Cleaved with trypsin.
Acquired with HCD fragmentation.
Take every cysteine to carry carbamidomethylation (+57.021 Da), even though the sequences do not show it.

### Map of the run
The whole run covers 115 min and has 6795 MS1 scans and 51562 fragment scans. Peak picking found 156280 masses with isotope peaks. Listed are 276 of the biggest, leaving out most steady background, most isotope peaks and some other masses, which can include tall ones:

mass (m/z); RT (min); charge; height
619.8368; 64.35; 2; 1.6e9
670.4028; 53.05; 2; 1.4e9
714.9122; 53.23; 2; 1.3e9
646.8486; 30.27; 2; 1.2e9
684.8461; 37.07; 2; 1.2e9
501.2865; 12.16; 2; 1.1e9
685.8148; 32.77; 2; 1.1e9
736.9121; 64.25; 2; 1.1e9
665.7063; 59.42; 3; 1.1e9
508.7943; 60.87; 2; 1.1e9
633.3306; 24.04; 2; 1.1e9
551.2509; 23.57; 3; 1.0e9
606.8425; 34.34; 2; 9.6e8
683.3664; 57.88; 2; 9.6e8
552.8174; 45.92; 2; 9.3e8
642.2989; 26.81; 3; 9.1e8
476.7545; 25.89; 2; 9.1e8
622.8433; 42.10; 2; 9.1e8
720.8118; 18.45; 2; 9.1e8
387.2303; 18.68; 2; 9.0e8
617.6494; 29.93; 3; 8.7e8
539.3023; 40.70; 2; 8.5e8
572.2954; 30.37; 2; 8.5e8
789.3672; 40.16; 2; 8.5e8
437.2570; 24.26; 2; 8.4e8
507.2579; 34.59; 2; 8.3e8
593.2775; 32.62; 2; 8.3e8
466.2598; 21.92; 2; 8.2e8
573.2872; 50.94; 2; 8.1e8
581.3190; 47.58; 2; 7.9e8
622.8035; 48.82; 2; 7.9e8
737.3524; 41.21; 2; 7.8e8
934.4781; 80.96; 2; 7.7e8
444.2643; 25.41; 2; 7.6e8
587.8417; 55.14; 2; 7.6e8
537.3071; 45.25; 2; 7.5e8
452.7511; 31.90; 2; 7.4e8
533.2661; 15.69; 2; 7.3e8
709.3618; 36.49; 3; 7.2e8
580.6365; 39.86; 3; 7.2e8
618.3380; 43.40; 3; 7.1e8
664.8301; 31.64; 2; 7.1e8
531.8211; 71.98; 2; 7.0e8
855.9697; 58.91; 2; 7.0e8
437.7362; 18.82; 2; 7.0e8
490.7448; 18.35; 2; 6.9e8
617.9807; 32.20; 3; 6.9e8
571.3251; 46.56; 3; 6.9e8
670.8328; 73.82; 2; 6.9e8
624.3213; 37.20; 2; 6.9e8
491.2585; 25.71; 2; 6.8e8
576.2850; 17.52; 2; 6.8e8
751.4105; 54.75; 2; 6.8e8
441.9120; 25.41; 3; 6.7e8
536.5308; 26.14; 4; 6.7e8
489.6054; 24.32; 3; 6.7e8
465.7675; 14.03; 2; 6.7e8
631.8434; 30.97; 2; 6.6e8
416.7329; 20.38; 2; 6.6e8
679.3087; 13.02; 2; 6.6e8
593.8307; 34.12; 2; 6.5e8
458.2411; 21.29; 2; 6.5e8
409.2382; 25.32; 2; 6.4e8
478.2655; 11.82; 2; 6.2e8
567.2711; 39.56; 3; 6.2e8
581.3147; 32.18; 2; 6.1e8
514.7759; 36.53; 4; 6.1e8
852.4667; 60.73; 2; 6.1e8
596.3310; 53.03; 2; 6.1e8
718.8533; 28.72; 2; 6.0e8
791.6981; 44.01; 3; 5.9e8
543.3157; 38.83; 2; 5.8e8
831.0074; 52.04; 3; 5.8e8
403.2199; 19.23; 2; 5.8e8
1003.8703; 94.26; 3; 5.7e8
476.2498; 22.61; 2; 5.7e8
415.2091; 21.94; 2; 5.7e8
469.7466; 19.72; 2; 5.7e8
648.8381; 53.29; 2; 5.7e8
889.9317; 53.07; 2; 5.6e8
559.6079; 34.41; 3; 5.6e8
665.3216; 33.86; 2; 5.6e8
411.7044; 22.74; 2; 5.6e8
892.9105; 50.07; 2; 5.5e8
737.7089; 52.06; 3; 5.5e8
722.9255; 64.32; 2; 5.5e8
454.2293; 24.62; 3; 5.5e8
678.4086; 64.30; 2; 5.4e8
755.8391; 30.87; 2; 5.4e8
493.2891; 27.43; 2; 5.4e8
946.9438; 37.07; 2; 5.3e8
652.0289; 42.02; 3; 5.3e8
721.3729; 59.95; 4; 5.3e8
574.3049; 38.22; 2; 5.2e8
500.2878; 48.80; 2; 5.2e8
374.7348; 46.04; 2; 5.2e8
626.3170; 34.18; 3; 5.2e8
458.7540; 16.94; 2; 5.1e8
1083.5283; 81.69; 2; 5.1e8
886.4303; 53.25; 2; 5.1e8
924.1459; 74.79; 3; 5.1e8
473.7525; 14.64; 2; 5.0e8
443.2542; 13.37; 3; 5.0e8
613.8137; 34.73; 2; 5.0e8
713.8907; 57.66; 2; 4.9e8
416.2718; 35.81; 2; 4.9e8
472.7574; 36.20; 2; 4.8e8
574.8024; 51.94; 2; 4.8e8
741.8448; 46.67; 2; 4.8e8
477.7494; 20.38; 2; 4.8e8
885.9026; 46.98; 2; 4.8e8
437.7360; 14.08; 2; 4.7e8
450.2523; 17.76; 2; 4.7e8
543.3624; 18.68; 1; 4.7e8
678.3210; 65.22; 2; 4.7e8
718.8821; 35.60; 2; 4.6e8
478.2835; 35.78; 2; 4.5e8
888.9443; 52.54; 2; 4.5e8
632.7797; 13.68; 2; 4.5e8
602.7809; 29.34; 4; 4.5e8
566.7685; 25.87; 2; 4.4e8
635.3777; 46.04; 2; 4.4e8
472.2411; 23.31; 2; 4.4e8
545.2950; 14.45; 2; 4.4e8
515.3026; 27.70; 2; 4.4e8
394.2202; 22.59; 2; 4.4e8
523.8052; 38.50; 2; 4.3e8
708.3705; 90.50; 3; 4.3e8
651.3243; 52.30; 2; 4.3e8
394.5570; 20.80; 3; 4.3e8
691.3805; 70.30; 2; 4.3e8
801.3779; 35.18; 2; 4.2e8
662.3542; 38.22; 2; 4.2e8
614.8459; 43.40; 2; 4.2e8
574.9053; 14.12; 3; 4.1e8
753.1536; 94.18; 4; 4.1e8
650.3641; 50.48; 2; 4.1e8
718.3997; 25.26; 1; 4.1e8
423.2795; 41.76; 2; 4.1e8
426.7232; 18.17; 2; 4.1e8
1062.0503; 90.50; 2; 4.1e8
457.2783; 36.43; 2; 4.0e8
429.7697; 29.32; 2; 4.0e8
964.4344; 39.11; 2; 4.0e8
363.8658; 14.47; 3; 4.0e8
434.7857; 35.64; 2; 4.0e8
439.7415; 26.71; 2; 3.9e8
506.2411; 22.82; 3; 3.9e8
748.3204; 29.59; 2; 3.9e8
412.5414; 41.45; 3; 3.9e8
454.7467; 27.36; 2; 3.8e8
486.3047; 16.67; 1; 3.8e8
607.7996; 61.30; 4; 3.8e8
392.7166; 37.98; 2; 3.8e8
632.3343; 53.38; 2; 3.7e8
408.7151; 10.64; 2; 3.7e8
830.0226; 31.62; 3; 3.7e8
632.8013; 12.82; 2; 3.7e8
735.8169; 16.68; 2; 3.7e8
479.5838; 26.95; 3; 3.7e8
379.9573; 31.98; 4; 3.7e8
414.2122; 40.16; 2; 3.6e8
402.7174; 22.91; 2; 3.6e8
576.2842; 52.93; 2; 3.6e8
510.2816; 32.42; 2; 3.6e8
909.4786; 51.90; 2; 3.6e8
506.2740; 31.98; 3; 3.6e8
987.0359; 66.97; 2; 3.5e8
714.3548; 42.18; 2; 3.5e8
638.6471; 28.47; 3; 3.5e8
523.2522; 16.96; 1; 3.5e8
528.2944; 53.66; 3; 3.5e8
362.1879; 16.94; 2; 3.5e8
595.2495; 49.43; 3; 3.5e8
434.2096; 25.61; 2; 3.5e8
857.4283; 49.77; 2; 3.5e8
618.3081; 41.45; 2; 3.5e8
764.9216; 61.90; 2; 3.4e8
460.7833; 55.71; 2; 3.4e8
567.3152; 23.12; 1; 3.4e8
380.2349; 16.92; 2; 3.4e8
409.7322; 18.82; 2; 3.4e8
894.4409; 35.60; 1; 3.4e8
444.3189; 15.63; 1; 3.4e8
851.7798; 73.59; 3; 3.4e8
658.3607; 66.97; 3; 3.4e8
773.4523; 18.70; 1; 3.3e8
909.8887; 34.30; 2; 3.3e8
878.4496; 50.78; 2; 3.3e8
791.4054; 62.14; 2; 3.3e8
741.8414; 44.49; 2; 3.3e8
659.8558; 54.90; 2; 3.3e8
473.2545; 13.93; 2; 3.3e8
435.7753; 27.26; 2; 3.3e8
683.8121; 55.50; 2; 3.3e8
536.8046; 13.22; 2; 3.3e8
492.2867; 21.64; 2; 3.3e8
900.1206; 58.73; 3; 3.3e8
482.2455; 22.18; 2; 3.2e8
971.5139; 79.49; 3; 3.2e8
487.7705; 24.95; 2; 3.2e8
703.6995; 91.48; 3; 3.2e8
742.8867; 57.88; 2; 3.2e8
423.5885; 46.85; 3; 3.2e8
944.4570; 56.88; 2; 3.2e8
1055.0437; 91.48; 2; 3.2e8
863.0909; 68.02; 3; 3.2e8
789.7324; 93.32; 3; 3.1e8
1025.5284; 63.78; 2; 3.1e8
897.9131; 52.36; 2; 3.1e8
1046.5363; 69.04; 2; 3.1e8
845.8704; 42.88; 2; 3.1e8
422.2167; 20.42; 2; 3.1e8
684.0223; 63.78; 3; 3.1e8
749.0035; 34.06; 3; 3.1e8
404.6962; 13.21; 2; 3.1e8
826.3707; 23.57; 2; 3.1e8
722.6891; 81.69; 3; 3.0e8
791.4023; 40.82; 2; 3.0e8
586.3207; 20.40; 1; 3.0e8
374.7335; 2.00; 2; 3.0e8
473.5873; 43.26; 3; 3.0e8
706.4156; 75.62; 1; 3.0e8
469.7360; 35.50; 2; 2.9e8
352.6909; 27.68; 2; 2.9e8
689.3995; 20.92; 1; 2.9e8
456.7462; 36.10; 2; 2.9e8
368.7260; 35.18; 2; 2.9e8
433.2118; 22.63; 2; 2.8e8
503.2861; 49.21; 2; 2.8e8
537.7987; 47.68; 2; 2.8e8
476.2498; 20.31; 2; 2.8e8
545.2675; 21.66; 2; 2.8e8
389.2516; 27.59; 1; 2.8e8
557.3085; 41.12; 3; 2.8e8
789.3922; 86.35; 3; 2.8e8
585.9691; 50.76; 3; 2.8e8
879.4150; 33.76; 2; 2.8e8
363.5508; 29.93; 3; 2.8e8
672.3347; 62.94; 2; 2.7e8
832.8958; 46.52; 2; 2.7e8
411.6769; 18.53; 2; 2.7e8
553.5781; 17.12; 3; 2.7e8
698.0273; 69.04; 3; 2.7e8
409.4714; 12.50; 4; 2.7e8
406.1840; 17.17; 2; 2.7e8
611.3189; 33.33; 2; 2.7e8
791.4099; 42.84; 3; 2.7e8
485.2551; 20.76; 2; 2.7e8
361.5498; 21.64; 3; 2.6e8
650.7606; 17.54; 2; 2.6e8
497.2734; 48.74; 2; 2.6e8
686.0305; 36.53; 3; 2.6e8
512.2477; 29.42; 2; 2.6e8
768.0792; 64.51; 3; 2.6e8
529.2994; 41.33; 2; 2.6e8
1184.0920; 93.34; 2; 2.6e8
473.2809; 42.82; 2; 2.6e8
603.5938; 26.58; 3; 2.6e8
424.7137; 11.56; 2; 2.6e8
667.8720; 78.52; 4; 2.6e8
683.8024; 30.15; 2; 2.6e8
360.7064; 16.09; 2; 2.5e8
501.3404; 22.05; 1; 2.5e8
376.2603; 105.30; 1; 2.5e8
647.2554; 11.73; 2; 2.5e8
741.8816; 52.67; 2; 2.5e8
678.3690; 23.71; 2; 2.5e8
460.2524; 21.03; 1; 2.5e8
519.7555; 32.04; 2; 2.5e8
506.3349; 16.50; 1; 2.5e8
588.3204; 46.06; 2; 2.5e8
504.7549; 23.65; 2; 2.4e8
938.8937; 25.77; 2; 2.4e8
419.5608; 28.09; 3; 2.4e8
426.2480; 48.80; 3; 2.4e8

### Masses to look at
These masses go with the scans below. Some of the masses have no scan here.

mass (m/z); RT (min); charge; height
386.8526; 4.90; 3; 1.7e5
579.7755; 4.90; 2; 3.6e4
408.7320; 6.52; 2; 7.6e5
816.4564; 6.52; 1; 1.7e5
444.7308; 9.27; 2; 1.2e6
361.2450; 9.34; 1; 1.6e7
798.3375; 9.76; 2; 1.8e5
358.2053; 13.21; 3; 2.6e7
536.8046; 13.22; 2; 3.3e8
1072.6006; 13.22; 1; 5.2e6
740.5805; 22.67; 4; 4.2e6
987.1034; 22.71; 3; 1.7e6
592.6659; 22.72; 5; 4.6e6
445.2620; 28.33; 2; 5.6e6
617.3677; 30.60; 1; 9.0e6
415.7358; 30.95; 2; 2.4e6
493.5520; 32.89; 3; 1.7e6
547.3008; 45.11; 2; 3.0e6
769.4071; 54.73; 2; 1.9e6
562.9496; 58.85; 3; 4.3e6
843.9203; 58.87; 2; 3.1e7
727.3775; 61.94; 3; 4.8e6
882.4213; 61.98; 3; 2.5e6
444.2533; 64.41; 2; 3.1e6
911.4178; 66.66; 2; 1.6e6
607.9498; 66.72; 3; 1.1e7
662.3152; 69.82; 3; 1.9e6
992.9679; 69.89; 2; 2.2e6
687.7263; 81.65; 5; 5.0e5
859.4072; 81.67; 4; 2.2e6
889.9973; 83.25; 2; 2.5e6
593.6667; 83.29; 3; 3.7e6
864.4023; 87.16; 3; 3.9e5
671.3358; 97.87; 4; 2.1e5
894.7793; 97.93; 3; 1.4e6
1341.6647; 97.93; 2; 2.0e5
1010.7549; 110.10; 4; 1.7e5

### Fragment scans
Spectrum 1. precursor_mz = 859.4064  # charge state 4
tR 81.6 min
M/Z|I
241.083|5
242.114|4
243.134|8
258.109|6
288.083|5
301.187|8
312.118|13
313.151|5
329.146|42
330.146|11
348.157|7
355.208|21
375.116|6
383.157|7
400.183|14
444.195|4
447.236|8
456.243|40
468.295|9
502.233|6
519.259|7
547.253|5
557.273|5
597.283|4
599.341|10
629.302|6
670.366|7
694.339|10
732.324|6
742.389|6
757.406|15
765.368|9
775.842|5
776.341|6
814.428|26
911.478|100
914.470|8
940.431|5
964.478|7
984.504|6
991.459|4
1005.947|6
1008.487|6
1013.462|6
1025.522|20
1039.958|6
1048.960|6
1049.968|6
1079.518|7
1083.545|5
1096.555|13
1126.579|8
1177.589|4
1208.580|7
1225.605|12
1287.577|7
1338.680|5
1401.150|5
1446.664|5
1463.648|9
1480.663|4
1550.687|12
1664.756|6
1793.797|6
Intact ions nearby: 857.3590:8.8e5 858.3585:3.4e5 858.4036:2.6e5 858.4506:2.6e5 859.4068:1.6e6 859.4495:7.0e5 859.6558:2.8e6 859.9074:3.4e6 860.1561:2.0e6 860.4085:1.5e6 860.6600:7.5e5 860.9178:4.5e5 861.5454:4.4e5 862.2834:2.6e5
Fragment matches: 242.114 is internal PGS, 243.134 is internal IE, 258.109 is internal QE, 288.083 is internal N[Deamidated]GD, 312.118 is b3-NH3, 313.151 is internal PGSA, 329.146 is b3, 330.146 is internal EAF-H2O, 348.157 is internal EAF, 355.208 is y3, 375.116 is internal SN[Deamidated]GD, 383.157 is b4-NH3, 400.183 is b4, 444.195 is internal PGSAM, 447.236 is y9-H2O 2+, 456.243 is y9 2+, 468.295 is y4, 519.259 is a5, 547.253 is b5, 557.273 is internal PGSAML, 599.341 is y5, 670.366 is y6, 757.406 is y7, 814.428 is y8, 911.478 is y9, 1008.487 is y10-NH3, 1013.462 is b19 2+, 1025.522 is y10, 1039.958 is b20-H2O 2+, 1048.960 is b20 2+, 1079.518 is y11-NH3, 1096.555 is y11, 1126.579 is y22 2+, 1208.580 is y12-NH3, 1225.605 is y12, 1338.680 is y13, 1401.150 is y27 2+
Peptide matches:
* AQEAFSN[Deamidated]GDFDTALTHFTAAIEANPGSAMLHAK, probability 85%
* another sequence or form, probability 15%

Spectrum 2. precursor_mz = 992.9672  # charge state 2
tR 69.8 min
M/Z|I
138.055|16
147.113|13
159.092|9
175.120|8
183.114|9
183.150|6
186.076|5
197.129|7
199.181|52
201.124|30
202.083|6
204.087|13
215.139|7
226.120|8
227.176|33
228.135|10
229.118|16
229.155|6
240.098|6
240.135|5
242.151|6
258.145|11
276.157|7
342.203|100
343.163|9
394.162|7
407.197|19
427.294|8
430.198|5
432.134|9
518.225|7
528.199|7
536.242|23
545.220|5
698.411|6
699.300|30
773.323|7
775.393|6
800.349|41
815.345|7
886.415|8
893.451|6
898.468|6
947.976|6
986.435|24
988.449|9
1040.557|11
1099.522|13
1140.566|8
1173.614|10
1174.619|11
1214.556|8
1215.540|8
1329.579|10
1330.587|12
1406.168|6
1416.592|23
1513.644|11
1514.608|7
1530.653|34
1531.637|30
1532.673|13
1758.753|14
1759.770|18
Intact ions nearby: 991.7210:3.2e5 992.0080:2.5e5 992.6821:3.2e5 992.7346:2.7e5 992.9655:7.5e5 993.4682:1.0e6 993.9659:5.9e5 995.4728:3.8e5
Fragment matches: 147.113 is y1, 159.092 is imm(W), 199.181 is a2, 201.124 is internal LD-CO, 202.083 is internal NS, 227.176 is b2, 228.135 is internal IN, 229.118 is internal LD, 258.145 is y2-H2O, 276.157 is y2, 342.203 is b3, 343.163 is internal DIN, 394.162 is internal TYE, 407.197 is y3, 430.198 is internal DINS, 432.134 is internal NSDD, 518.225 is y4-H2O, 536.242 is y4, 699.300 is y5, 800.349 is y6, 886.415 is b8, 986.435 is y7, 1099.522 is y8, 1214.556 is y9, 1329.579 is y10, 1330.587 is y10 isotope, 1416.592 is y11, 1513.644 is y12-NH3, 1530.653 is y12, 1758.753 is y14, 1759.770 is y14 isotope
Peptide matches:
* ILDINSDDLWTYEMEK, probability 99%

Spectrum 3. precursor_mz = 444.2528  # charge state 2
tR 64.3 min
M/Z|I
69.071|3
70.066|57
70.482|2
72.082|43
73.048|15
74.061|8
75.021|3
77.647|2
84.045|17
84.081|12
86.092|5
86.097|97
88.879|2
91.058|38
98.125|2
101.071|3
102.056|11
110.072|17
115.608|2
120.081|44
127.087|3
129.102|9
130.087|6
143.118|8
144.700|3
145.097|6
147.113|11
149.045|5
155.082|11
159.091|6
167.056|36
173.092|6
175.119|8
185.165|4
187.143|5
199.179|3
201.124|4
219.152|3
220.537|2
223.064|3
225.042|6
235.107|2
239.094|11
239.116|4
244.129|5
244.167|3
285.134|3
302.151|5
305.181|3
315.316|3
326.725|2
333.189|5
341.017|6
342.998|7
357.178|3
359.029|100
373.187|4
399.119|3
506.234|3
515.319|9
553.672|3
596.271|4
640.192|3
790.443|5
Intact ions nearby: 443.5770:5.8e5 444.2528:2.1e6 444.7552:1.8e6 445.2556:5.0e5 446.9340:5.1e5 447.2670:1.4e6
Fragment matches: 70.066 is imm(P), 84.081 is imm(K-NH3), 86.097 is imm(L/I), 120.081 is imm(F), 127.087 is a2, 129.102 is y1-H2O, 130.087 is y1-NH3, 147.113 is y1, 155.082 is b2, 201.124 is y2-NH3, 302.151 is b3, 305.181 is y3, 373.187 is b4, 515.319 is y5, 790.443 is y8
Peptide matches:
* PGFAPLSAK, probability 60%
* another sequence or form, probability 40%

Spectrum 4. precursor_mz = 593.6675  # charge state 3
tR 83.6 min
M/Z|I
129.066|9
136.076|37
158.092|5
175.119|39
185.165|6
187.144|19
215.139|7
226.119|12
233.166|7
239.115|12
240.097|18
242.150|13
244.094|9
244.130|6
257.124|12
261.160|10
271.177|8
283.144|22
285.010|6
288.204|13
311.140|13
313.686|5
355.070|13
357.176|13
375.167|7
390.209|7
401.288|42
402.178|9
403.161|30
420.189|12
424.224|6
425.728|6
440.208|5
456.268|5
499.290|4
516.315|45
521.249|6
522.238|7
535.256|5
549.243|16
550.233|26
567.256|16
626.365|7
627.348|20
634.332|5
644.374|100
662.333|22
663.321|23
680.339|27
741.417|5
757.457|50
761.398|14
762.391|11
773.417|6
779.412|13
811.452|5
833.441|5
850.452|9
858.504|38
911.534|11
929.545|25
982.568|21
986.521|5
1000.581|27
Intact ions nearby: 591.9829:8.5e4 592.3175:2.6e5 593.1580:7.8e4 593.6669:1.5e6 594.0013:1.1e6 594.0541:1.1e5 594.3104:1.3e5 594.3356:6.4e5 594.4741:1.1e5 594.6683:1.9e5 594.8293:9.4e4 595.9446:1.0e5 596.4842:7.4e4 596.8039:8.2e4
Fragment matches: 136.076 is imm(Y), 158.092 is y1-NH3, 175.119 is y1, 187.144 is internal TL-CO, 215.139 is internal TL, 226.119 is internal AAT-H2O, 233.166 is internal FL-CO, 239.115 is b2-H2O, 240.097 is b2-NH3, 242.150 is internal LQ, 244.094 is internal QD, 244.130 is internal AAT, 257.124 is b2, 261.160 is internal FL, 271.177 is y2-NH3, 283.144 is internal YF-CO, 288.204 is y2, 311.140 is internal YF, 313.686 is y5-H2O 2+, 357.176 is internal LQD, 401.288 is y3, 402.178 is b3-H2O, 403.161 is b3-NH3, 420.189 is b3, 424.224 is internal YFL, 456.268 is y8-H2O 2+, 499.290 is y4-NH3, 516.315 is y4, 549.243 is b4-H2O, 550.233 is b4-NH3, 567.256 is b4, 626.365 is y5-H2O, 627.348 is y5-NH3, 644.374 is y5, 662.333 is b5-H2O, 663.321 is b5-NH3, 680.339 is b5, 757.457 is y6, 761.398 is b6-H2O, 762.391 is b6-NH3, 779.412 is b6, 850.452 is b7, 858.504 is y7, 911.534 is y8-H2O, 929.545 is y8, 982.568 is y9-H2O, 1000.581 is y9
Peptide matches:
* QQYFLVAATLQDIIR, probability 99%

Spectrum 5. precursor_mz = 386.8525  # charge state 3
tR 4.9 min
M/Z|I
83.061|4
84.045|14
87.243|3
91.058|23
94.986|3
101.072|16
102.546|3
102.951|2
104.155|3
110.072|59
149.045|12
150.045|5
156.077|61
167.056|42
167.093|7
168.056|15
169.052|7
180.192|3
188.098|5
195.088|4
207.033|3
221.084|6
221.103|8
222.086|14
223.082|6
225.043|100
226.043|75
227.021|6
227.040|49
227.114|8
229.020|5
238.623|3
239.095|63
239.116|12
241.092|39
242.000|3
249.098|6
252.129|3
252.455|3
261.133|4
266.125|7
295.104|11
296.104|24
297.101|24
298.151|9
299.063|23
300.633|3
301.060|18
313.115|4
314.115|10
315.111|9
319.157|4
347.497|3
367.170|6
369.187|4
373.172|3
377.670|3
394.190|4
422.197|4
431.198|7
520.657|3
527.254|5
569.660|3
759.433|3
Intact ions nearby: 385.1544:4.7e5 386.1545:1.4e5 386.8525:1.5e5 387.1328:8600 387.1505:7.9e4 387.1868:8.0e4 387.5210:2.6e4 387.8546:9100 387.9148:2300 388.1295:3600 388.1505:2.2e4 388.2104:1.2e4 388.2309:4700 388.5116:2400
Fragment matches: 84.045 is imm(Q-NH3), 101.072 is imm(Q), 110.072 is imm(H), 156.077 is y1, 221.103 is b2-H2O, 227.114 is y2, 239.116 is b2, 298.151 is y3, 319.157 is y7-H2O 2+, 367.170 is b3, 369.187 is y4, 422.197 is b8-H2O 2+, 431.198 is b8 2+, 527.254 is y6
Peptide matches:
* THQHQGTAAAH, probability 99%

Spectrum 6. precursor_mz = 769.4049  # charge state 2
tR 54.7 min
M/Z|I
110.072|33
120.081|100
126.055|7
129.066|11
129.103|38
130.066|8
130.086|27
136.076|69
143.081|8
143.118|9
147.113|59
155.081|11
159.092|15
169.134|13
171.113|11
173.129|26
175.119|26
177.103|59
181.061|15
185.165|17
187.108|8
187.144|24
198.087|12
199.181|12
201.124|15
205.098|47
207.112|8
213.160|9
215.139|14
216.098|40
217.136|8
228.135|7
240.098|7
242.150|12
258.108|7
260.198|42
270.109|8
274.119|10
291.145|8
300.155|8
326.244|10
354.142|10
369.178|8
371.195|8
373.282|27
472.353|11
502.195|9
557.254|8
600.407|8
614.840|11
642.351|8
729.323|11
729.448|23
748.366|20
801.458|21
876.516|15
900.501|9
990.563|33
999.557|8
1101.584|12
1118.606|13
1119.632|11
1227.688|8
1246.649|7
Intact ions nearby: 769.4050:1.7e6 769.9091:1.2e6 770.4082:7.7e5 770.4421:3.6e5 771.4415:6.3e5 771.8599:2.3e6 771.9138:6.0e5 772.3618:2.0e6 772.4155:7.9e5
Fragment matches: 120.081 is imm(F), 129.103 is y1-H2O, 130.086 is y1-NH3, 147.113 is y1, 177.103 is a2, 185.165 is internal VI-CO, 198.087 is internal SQ-H2O, 205.098 is b2, 213.160 is internal VI, 216.098 is internal SQ, 228.135 is internal QV, 240.098 is internal EQ-H2O, 258.108 is internal EQ, 260.198 is y2, 274.119 is b3-H2O, 326.244 is internal VIL, 373.282 is y3, 472.353 is y4, 600.407 is y5, 614.840 is y10-H2O 2+, 729.448 is y6, 876.516 is y7, 990.563 is y8, 1101.584 is y9-NH3, 1118.606 is y9
Peptide matches:
* GFSQQNFEQVILK, probability 99%

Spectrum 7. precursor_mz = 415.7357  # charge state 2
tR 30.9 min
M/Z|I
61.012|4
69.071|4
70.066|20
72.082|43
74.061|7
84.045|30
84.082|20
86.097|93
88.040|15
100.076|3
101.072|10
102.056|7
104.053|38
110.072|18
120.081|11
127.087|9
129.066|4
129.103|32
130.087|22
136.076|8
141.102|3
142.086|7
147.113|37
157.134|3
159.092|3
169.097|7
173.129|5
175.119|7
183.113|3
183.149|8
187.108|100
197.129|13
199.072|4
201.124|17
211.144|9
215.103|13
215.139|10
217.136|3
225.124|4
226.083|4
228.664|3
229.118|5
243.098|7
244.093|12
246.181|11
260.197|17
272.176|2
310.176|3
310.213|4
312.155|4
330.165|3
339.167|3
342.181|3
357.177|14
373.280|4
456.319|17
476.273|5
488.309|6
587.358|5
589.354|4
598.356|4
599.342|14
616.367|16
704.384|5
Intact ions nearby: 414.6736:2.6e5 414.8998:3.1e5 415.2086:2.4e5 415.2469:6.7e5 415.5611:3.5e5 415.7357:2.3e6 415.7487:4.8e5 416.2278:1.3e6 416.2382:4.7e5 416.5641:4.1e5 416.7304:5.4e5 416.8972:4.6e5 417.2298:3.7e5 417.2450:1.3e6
Fragment matches: 72.082 is imm(V), 84.045 is imm(Q-NH3), 84.082 is imm(K-NH3), 86.097 is imm(L/I), 88.040 is a1, 101.072 is imm(Q), 129.103 is y1-H2O, 130.087 is y1-NH3, 147.113 is y1, 187.108 is a2, 201.124 is internal DI-CO, 215.103 is b2, 229.118 is internal DI, 244.093 is internal QD, 260.197 is y2, 357.177 is internal QDI, 373.280 is y3, 488.309 is y4, 598.356 is y5-H2O, 599.342 is y5-NH3, 616.367 is y5
Peptide matches:
* DVQDIIK, probability 85%
* another sequence or form, probability 15%

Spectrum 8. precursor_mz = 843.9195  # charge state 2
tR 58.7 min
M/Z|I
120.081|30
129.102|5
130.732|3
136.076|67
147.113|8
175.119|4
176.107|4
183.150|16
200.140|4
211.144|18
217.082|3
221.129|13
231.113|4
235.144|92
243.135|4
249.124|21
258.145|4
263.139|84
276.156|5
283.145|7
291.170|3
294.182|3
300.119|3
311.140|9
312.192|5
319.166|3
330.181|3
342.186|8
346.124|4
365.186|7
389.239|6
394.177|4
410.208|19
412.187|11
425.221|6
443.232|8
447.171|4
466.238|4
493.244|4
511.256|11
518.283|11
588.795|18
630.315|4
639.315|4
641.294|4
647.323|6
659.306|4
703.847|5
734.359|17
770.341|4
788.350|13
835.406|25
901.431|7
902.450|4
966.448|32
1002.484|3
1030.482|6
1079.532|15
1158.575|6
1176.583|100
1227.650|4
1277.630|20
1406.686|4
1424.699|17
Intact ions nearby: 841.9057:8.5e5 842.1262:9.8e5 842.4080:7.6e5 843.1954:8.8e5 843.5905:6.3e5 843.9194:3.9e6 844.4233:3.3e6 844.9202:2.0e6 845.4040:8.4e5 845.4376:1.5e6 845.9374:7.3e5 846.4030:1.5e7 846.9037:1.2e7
Fragment matches: 120.081 is imm(F), 129.102 is y1-H2O, 136.076 is imm(Y), 147.113 is y1, 183.150 is internal PL-CO, 211.144 is internal PL, 217.082 is internal SE, 221.129 is internal FT-CO, 231.113 is internal FT-H2O, 235.144 is a2, 243.135 is internal EL, 249.124 is internal FT, 258.145 is y2-H2O, 263.139 is b2, 276.156 is y2, 283.145 is internal YF-CO, 294.182 is internal TPL-H2O, 311.140 is internal YF, 312.192 is internal TPL, 342.186 is internal PLM, 346.124 is internal SEE, 389.239 is y3, 394.177 is internal YFT-H2O, 410.208 is b3, 412.187 is internal YFT, 443.232 is internal TPLM, 447.171 is internal TSEE, 493.244 is b4-H2O, 511.256 is b4, 518.283 is y4, 588.795 is y10 2+, 630.315 is y11-H2O 2+, 639.315 is y11 2+, 647.323 is y5, 659.306 is internal PLMTSE, 703.847 is y12-H2O 2+, 734.359 is y6, 835.406 is y7, 966.448 is y8, 1079.532 is y9, 1158.575 is y10-H2O, 1176.583 is y10, 1277.630 is y11, 1406.686 is y12-H2O, 1424.699 is y12
Peptide matches:
* VYFTPLMTSEELEK, probability 99%

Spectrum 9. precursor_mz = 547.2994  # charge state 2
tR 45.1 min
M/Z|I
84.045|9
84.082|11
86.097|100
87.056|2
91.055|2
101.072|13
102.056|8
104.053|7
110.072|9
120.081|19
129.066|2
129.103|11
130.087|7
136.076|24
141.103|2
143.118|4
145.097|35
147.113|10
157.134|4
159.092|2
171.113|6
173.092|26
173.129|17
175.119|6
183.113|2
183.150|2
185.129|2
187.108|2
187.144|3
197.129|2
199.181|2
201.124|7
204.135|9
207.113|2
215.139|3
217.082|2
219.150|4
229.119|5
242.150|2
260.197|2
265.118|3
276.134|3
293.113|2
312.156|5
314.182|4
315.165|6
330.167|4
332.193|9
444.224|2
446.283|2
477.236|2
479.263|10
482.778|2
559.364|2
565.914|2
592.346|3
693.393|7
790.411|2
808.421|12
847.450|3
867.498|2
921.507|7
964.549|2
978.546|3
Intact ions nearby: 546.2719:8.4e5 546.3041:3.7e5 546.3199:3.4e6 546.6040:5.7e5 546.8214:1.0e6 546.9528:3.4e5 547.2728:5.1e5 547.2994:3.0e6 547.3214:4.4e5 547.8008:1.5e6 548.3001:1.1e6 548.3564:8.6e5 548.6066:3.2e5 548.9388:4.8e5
Fragment matches: 84.045 is imm(Q-NH3), 84.082 is imm(K-NH3), 86.097 is imm(L/I), 101.072 is imm(Q), 120.081 is imm(F), 129.103 is y1-H2O, 130.087 is y1-NH3, 145.097 is a2, 147.113 is y1, 157.134 is internal AI-CO, 173.092 is b2, 185.129 is internal AI, 187.108 is y2-NH3, 187.144 is internal TI-CO, 197.129 is internal TI-H2O, 201.124 is internal ID-CO, 204.135 is y2, 215.139 is internal TI, 217.082 is internal DT, 229.119 is internal ID, 276.134 is internal FQ, 312.156 is internal IDT-H2O, 314.182 is y3-H2O, 315.165 is y3-NH3, 330.167 is internal IDT, 332.193 is y3, 477.236 is internal DTIF, 479.263 is y4, 592.346 is y5, 693.393 is y6, 790.411 is y7-H2O, 808.421 is y7, 921.507 is y8
Peptide matches:
* TAIDTIFQGK, probability 99%

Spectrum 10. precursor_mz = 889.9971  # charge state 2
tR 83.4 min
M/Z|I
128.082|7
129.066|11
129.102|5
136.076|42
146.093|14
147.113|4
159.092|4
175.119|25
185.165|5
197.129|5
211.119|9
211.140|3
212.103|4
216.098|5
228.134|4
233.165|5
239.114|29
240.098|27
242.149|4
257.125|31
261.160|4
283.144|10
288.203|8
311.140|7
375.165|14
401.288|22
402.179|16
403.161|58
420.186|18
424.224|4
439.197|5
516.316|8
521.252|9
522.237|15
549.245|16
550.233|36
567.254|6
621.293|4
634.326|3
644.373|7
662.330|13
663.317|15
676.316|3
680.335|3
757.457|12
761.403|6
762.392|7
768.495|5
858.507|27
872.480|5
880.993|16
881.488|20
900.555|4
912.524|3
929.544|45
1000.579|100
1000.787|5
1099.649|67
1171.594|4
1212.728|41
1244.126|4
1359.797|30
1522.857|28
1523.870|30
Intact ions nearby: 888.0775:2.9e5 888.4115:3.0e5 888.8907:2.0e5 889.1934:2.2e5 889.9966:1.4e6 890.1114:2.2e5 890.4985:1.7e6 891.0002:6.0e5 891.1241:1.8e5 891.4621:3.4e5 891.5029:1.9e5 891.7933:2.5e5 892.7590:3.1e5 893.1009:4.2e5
The same neutral mass as scan 4, in a different charge state and at about the same time. Recurring here: that scan's y2, y3, y4, y5, y6, y7, y8 and y9.
Fragment matches: 136.076 is imm(Y), 175.119 is y1, 233.165 is internal FL-CO, 239.114 is b2-H2O, 240.098 is b2-NH3, 242.149 is internal LQ, 257.125 is b2, 261.160 is internal FL, 283.144 is internal YF-CO, 288.203 is y2, 311.140 is internal YF, 401.288 is y3, 402.179 is b3-H2O, 403.161 is b3-NH3, 420.186 is b3, 424.224 is internal YFL, 439.197 is internal QYF, 516.316 is y4, 549.245 is b4-H2O, 550.233 is b4-NH3, 567.254 is b4, 644.373 is y5, 662.330 is b5-H2O, 663.317 is b5-NH3, 680.335 is b5, 757.457 is y6, 761.403 is b6-H2O, 762.392 is b6-NH3, 858.507 is y7, 880.993 is parent-H2O 2+, 881.488 is parent-NH3 2+, 912.524 is y8-NH3, 929.544 is y8, 1000.579 is y9, 1099.649 is y10, 1212.728 is y11, 1359.797 is y12, 1522.857 is y13, 1523.870 is y13 isotope
Peptide matches:
* QQYFLVAATLQDIIR, probability 99%

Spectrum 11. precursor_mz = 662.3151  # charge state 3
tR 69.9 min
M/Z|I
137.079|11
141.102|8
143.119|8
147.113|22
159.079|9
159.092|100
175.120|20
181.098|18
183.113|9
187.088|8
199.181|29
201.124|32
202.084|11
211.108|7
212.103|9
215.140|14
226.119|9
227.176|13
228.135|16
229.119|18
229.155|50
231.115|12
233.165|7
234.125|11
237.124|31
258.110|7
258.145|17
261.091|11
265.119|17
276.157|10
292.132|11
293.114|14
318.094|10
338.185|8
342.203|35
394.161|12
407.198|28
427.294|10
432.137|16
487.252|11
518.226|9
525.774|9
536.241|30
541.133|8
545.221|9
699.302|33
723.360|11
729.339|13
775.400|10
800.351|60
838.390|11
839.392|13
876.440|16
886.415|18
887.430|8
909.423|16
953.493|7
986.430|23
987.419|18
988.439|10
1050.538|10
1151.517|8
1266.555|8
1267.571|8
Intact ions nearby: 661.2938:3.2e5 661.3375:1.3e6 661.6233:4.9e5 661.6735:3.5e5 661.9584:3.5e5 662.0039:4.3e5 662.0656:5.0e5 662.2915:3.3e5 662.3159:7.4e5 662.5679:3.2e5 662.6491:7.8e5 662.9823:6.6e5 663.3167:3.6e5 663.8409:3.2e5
The same neutral mass as scan 2, at another charge and at about the same time. Recurring here: that scan's b8, y1, y2, y3, y4, y5, y6 and y7.
Fragment matches: 147.113 is y1, 159.092 is imm(W), 199.181 is a2, 201.124 is internal LD-CO, 202.084 is internal NS, 227.176 is b2, 228.135 is internal IN, 229.119 is internal LD, 237.124 is internal TY-CO, 258.145 is y2-H2O, 261.091 is internal EM, 265.119 is internal TY, 276.157 is y2, 293.114 is internal YE, 318.094 is internal SDD, 342.203 is b3, 394.161 is internal TYE, 407.198 is y3, 432.137 is internal NSDD, 518.226 is y4-H2O, 536.241 is y4, 699.302 is y5, 800.351 is y6, 886.415 is b8, 986.430 is y7
Peptide matches:
* ILDINSDDLWTYEMEK, probability 99%
Likely also present: QEITEQYLNFLDNQADTFHYR [z=4] - 175.120 is y1, 258.110 is b2, 338.185 is y2, 723.360 is y5, 729.339 is b6, 838.390 is y6, 909.423 is y7, 1266.555 is y10

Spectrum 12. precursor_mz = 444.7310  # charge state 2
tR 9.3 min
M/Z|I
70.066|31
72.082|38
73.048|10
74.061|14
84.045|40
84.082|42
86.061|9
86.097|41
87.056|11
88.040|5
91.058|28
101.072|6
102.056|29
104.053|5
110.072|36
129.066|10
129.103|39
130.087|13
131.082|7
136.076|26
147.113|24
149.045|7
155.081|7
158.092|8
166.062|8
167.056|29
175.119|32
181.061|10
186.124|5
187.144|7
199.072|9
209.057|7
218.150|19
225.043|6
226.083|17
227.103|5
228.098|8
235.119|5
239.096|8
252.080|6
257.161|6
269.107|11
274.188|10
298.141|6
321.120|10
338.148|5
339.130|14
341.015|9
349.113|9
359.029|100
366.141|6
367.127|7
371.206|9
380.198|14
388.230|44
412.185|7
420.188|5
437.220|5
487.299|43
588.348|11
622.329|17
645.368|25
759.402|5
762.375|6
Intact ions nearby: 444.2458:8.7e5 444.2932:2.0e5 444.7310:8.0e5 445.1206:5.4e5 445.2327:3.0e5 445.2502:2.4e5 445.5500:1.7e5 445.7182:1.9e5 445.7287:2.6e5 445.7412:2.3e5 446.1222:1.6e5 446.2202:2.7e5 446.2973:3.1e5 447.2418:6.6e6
Fragment matches: 72.082 is imm(V), 74.061 is imm(T), 84.045 is imm(E-H2O), 87.056 is imm(N), 102.056 is a1, 158.092 is y1-NH3, 175.119 is y1, 226.083 is b2-H2O, 257.161 is y2-NH3, 274.188 is y2, 371.206 is y3-NH3, 388.230 is y3, 487.299 is y4, 588.348 is y5, 645.368 is y6
Peptide matches:
* ENGTVNVR, probability 99%

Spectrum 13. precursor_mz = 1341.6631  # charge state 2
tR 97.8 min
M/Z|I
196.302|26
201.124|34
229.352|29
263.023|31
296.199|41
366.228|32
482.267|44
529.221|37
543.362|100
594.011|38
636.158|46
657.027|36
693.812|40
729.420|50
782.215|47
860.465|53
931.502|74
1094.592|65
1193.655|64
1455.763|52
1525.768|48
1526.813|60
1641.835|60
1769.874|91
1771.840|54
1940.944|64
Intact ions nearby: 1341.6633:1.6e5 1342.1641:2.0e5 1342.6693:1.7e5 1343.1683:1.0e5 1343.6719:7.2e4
Fragment matches: 201.124 is b2, 296.199 is b3-H2O, 482.267 is b5-H2O, 543.362 is y5, 729.420 is y7, 860.465 is y8, 931.502 is y9, 1193.655 is y11, 1525.768 is y14, 1769.874 is y16
Peptide matches:
* LSLADAGDGLEDANFVYAMADAAILR, probability 90%

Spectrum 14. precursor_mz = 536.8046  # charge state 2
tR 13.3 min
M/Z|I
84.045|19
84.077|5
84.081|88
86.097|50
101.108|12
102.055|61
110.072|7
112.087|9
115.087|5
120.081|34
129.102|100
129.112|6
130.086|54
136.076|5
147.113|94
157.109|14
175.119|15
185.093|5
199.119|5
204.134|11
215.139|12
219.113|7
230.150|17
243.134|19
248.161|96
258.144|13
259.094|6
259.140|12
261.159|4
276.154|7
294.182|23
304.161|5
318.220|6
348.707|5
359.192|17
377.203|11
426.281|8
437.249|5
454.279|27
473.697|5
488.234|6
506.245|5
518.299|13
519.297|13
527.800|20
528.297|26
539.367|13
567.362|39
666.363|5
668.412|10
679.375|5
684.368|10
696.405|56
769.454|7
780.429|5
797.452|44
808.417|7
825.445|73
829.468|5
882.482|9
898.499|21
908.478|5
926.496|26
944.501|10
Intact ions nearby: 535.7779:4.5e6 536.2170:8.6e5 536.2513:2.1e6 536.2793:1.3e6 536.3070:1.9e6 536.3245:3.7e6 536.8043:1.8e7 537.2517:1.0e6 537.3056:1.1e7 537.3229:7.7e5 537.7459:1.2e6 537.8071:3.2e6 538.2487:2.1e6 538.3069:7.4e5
Fragment matches: 84.045 is imm(E-H2O), 84.081 is imm(K-NH3), 86.097 is imm(L/I), 101.108 is imm(K), 102.055 is imm(E), 112.087 is imm(R-NH3), 129.102 is y1-H2O, 129.112 is a1, 130.086 is y1-NH3, 147.113 is y1, 185.093 is internal SP, 215.139 is internal LE-CO, 230.150 is y2-H2O, 243.134 is internal LE, 248.161 is y2, 259.094 is internal EE, 348.707 is b6 2+, 359.192 is y3-H2O, 377.203 is y3, 426.281 is a4, 437.249 is b4-NH3, 454.279 is b4, 488.234 is y4-H2O, 506.245 is y4, 527.800 is parent-H2O 2+, 528.297 is parent-H2O 2+ isotope, 539.367 is a5, 567.362 is b5, 668.412 is a6, 679.375 is b6-NH3, 696.405 is b6, 797.452 is a7, 808.417 is b7-NH3, 825.445 is b7, 829.468 is y7, 898.499 is a8, 908.478 is b8-H2O, 926.496 is b8
Peptide matches:
* RSPILEETK, probability 99%

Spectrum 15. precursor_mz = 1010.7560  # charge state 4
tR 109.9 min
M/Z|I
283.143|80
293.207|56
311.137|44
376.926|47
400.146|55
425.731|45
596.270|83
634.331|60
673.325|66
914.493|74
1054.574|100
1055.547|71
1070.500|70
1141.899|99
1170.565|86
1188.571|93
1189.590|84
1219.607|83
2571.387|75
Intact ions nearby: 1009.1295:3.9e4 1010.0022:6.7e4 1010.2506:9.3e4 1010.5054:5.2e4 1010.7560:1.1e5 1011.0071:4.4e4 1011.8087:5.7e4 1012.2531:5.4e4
Fragment matches: none
Peptide matches: unidentified

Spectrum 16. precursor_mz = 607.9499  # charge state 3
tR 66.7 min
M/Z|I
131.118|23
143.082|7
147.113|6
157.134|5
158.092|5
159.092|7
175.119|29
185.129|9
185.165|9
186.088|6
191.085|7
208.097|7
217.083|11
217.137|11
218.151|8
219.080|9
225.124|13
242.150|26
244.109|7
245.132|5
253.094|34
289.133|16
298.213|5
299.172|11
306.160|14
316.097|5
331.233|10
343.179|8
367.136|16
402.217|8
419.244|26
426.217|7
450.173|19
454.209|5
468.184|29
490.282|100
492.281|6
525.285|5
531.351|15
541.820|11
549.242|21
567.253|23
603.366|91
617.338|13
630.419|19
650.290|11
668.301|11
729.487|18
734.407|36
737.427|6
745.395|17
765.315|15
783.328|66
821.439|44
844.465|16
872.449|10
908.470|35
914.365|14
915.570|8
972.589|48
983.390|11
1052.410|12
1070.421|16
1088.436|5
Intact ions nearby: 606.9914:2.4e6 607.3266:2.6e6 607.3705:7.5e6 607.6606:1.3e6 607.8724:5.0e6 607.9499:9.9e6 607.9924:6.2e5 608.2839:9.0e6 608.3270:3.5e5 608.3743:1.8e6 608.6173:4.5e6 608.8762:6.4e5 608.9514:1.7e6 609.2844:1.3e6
Fragment matches: 157.134 is internal IA-CO, 158.092 is y1-NH3, 175.119 is y1, 185.129 is internal IA, 191.085 is internal MS-CO, 217.083 is internal TD, 217.137 is internal MI-CO, 219.080 is internal MS, 245.132 is internal MI, 253.094 is b2, 289.133 is y2-NH3, 298.213 is internal IAL, 306.160 is y2, 367.136 is b3, 402.217 is y3-NH3, 419.244 is y3, 450.173 is b4-H2O, 468.184 is b4, 490.282 is y4, 549.242 is b5-H2O, 567.253 is b5, 603.366 is y5, 650.290 is b6-H2O, 668.301 is b6, 734.407 is y6, 765.315 is b7-H2O, 783.328 is b7, 821.439 is y7, 908.470 is y8, 914.365 is b8, 983.390 is b9-H2O, 1070.421 is b10-H2O, 1088.436 is b10
Peptide matches:
* DHNTVTDMSSMIALMR, probability 99%
Likely also present: IQGWVVSLLAK [z=2] - 147.113 is y1, 218.151 is y2, 242.150 is b2, 299.172 is b3, 331.233 is y3, 531.351 is y5, 630.419 is y6, 729.487 is y7, 915.570 is y8, 972.589 is y9

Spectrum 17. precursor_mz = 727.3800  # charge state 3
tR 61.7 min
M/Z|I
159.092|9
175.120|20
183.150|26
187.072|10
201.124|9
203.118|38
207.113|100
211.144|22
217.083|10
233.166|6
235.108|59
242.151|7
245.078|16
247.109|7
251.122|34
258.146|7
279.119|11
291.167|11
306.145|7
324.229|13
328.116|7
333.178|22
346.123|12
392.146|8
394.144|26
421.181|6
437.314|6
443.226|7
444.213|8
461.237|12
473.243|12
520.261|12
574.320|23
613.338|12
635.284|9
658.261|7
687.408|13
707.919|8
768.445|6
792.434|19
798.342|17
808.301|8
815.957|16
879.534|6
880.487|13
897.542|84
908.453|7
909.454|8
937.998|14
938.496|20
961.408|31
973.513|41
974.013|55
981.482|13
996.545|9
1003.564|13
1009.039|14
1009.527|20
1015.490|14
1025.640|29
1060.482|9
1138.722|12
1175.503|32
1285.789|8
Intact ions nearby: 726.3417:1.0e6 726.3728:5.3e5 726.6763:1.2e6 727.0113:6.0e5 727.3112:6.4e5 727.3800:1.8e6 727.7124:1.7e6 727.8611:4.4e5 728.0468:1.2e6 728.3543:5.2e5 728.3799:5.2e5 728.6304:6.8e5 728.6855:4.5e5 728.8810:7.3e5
Fragment matches: 183.150 is internal PI-CO, 187.072 is internal AD, 207.113 is a2, 211.144 is internal PI, 217.083 is internal TD, 235.108 is b2, 242.151 is internal LQ, 245.078 is internal DE, 258.146 is y2-H2O, 306.145 is b3, 324.229 is internal PII, 328.116 is internal DET-H2O, 333.178 is y3, 346.123 is internal DET, 392.146 is internal DEF, 437.314 is internal PIIL, 443.226 is y4-H2O, 444.213 is y4-NH3, 461.237 is y4, 574.320 is y5, 687.408 is y6, 707.919 is y12 2+, 815.957 is y14 2+, 879.534 is y8-H2O, 880.487 is y15 2+, 897.542 is y8, 937.998 is y16 2+, 938.496 is y16 2+ isotope, 973.513 is y17 2+, 974.013 is y17 2+ isotope, 1009.039 is y18 2+, 1025.640 is y9, 1138.722 is y10, 1285.789 is y11
Peptide matches:
* YAADETDEFLKPIILQGEK, probability 99%
Likely also present: FMDVYYDVMDR [z=2] - 175.120 is y1, 279.119 is b2, 394.144 is b3, 635.284 is y5, 798.342 is y6, 961.408 is y7, 1060.482 is y8, 1175.503 is y9

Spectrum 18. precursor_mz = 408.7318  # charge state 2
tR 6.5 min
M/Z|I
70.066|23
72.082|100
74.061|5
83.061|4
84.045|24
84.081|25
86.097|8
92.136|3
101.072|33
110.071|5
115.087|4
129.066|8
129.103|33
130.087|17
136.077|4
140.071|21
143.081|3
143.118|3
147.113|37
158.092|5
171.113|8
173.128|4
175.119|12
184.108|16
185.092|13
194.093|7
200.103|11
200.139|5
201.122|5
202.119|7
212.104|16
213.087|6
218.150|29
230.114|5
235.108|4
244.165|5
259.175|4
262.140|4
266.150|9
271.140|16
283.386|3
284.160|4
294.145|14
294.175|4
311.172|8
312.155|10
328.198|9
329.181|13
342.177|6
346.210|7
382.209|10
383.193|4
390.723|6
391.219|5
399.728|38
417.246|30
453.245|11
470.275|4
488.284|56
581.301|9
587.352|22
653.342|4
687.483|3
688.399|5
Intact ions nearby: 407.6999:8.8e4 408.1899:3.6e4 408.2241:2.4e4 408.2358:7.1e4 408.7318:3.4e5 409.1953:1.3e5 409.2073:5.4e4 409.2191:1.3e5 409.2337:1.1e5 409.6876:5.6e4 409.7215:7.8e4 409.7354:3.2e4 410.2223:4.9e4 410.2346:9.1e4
Fragment matches: 72.082 is imm(V), 74.061 is imm(T), 84.045 is imm(Q-NH3), 84.081 is imm(K-NH3), 101.072 is a1, 115.087 is internal AA-CO, 129.103 is y1-H2O, 130.087 is y1-NH3, 143.081 is internal AA, 143.118 is internal VA-CO, 147.113 is y1, 171.113 is internal VA, 200.103 is internal AQ, 200.139 is y2-H2O, 201.122 is y2-NH3, 202.119 is a2, 212.104 is b2-H2O, 213.087 is b2-NH3, 218.150 is y2, 230.114 is b2, 271.140 is internal AAQ, 311.172 is b3-H2O, 312.155 is b3-NH3, 328.198 is y3-H2O, 329.181 is b3, 342.177 is internal AAQA, 346.210 is y3, 382.209 is b4-H2O, 383.193 is b4-NH3, 399.728 is parent-H2O 2+, 417.246 is y4, 453.245 is b5-H2O, 488.284 is y5, 581.301 is b6-H2O, 587.352 is y6, 688.399 is y7
Peptide matches:
* QTVAAQAK, probability 99%

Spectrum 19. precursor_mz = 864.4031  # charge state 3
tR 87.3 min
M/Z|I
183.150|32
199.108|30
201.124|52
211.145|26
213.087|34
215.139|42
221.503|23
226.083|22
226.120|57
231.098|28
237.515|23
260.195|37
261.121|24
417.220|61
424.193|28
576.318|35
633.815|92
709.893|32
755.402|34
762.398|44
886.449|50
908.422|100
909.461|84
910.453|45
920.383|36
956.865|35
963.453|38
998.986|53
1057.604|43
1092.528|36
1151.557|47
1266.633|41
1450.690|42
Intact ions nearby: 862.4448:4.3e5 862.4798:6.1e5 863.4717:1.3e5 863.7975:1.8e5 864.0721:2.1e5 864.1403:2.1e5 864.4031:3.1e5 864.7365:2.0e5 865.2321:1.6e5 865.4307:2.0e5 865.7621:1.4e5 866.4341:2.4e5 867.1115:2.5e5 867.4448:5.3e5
Fragment matches: 260.195 is y2, 576.318 is y5, 762.398 is y6, 909.461 is y7, 1151.557 is y9-NH3
Peptide matches:
* AGTETETWTYPSPQMFWNAMLK with an M+2 precursor, probability 40%
* AGTETETWTYPSPQ[Deamidated]MFWNAMLK with an M+1 precursor, probability 15%
* another sequence or form, probability 45%
The extra dalton could be deamidation or an isotope peak.

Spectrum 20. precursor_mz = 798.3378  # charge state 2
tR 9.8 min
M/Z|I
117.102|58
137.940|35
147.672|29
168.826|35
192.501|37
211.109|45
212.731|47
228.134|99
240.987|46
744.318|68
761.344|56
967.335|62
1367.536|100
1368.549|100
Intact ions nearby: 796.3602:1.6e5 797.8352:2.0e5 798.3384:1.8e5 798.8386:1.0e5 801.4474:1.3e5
Fragment matches: 211.109 is b2-NH3, 228.134 is b2, 1368.549 is y11
Peptide matches:
* QVCDQGWTMNNSR, probability 55%
* another sequence or form, probability 45%

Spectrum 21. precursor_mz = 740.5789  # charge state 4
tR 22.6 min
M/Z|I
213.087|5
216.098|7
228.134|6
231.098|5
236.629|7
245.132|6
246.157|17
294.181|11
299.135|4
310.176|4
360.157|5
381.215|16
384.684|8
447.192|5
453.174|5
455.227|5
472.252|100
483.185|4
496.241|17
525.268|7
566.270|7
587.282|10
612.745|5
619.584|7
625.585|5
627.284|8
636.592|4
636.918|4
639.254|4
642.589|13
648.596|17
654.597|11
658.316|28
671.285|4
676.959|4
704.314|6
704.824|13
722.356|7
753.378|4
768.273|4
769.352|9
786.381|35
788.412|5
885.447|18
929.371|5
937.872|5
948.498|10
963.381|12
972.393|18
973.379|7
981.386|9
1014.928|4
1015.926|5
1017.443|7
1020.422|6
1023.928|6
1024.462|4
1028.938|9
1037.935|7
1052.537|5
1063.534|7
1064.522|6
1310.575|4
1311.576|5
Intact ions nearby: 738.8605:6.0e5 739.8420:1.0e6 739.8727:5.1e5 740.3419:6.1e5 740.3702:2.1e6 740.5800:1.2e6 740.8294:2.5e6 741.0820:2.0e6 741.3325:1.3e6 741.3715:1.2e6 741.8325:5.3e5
Fragment matches: 213.087 is internal DP, 228.134 is internal VQ, 231.098 is a2, 236.629 is y4 2+, 246.157 is y2, 384.684 is y7-H2O 2+, 453.174 is b8-H2O 2+, 455.227 is y4-NH3, 472.252 is y4, 483.185 is b4, 587.282 is y5, 612.745 is b11 2+, 625.585 is b17 3+, 654.597 is b18 3+, 658.316 is y6, 768.273 is b7-H2O, 769.352 is y7-NH3, 786.381 is y7, 885.447 is y8, 937.872 is b17 2+, 972.393 is b18-H2O 2+, 981.386 is b18 2+, 1028.938 is b19-H2O 2+, 1037.935 is b19 2+
Peptide matches:
* EESHSSEHTEAPAHTEDSIVQADPEAR, probability 90%

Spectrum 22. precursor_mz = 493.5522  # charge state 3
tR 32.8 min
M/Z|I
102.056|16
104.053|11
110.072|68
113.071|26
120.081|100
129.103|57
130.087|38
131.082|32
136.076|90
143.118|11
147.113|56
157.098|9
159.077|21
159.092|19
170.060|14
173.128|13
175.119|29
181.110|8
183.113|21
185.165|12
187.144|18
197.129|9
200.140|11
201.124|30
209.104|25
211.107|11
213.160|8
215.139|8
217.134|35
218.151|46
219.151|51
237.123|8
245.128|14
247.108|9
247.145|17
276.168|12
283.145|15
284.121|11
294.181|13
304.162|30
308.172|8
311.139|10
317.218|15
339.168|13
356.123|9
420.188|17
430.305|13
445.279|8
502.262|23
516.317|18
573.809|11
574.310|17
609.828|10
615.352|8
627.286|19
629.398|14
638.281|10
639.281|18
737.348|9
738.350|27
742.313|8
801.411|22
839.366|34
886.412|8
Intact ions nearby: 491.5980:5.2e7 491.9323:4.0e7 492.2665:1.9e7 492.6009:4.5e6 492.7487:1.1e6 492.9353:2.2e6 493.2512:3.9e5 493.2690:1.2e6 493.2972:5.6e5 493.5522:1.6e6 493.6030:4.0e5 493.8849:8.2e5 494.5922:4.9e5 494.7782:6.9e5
Fragment matches: none
Peptide matches: no reliable match

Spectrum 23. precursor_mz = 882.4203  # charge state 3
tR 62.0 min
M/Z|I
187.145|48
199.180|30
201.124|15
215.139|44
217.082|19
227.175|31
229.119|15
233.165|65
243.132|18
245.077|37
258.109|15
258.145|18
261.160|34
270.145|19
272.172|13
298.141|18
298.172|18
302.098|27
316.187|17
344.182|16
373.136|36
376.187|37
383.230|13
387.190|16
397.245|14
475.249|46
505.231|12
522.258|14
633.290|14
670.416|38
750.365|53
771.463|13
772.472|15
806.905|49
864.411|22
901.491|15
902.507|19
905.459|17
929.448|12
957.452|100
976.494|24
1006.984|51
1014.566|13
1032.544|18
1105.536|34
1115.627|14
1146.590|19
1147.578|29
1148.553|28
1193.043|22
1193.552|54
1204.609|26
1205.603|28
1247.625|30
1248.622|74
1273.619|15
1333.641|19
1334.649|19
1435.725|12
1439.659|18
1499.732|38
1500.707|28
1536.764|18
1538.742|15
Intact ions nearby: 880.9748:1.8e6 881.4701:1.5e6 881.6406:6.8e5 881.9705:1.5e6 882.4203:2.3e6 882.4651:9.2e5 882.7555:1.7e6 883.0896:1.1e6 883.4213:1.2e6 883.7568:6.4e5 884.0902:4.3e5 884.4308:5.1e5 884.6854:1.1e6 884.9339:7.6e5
Fragment matches: 233.165 is a2, 258.145 is y2-H2O, 261.160 is b2, 302.098 is internal GED, 373.136 is internal DEQ, 376.187 is b3, 387.190 is y3-NH3, 475.249 is y4, 505.231 is b4, 633.290 is b5, 750.365 is y13 2+, 806.905 is y14 2+, 864.411 is y15 2+, 957.452 is y17 2+, 1006.984 is y18 2+, 1193.043 is y21 2+, 1193.552 is y21 2+ isotope, 1273.619 is y11, 1499.732 is y13
Peptide matches:
* FLDEQVGEDLPEPVRAEMDAQEK, probability 90%
Likely also present: TITLEVEASDTIENVK [z=2] - 215.139 is b2, 316.187 is b3, 905.459 is y8, 976.494 is y9, 1105.536 is y10, 1204.609 is y11, 1333.641 is y12

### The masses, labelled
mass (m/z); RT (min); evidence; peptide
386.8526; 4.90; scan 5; THQHQGTAAAH
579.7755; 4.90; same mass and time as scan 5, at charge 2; THQHQGTAAAH
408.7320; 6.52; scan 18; QTVAAQAK
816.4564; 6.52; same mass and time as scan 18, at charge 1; QTVAAQAK
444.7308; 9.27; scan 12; ENGTVNVR
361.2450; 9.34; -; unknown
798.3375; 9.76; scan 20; QVCDQGWTMNNSR (uncertain)
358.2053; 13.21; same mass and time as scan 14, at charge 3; RSPILEETK
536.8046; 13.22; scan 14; RSPILEETK
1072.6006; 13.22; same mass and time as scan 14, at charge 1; RSPILEETK
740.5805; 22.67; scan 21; EESHSSEHTEAPAHTEDSIVQADPEAR
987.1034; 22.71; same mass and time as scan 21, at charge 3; EESHSSEHTEAPAHTEDSIVQADPEAR
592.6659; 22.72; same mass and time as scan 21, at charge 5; EESHSSEHTEAPAHTEDSIVQADPEAR
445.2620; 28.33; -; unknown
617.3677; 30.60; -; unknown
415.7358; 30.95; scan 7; DVQDIIK
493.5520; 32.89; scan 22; unknown
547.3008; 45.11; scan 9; TAIDTIFQGK
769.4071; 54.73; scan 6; GFSQQNFEQVILK
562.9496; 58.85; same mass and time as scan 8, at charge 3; VYFTPLMTSEELEK
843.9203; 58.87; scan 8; VYFTPLMTSEELEK
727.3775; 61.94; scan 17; YAADETDEFLKPIILQGEK
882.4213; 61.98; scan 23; FLDEQVGEDLPEPVRAEMDAQEK
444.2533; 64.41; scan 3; PGFAPLSAK (uncertain)
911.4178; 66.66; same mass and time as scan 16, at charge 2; DHNTVTDMSSMIALMR
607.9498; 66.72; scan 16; DHNTVTDMSSMIALMR
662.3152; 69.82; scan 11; ILDINSDDLWTYEMEK
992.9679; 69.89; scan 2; ILDINSDDLWTYEMEK
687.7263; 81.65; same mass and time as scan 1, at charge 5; AQEAFSN[Deamidated]GDFDTALTHFTAAIEANPGSAMLHAK
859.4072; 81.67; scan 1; AQEAFSN[Deamidated]GDFDTALTHFTAAIEANPGSAMLHAK
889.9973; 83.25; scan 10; QQYFLVAATLQDIIR
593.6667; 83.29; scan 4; QQYFLVAATLQDIIR
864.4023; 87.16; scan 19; AGTETETWTYPSPQMFWNAMLK with an M+2 precursor (only a guess)
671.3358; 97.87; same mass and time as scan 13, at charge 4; LSLADAGDGLEDANFVYAMADAAILR
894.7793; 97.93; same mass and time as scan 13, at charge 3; LSLADAGDGLEDANFVYAMADAAILR
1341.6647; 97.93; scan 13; LSLADAGDGLEDANFVYAMADAAILR
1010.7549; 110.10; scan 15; unknown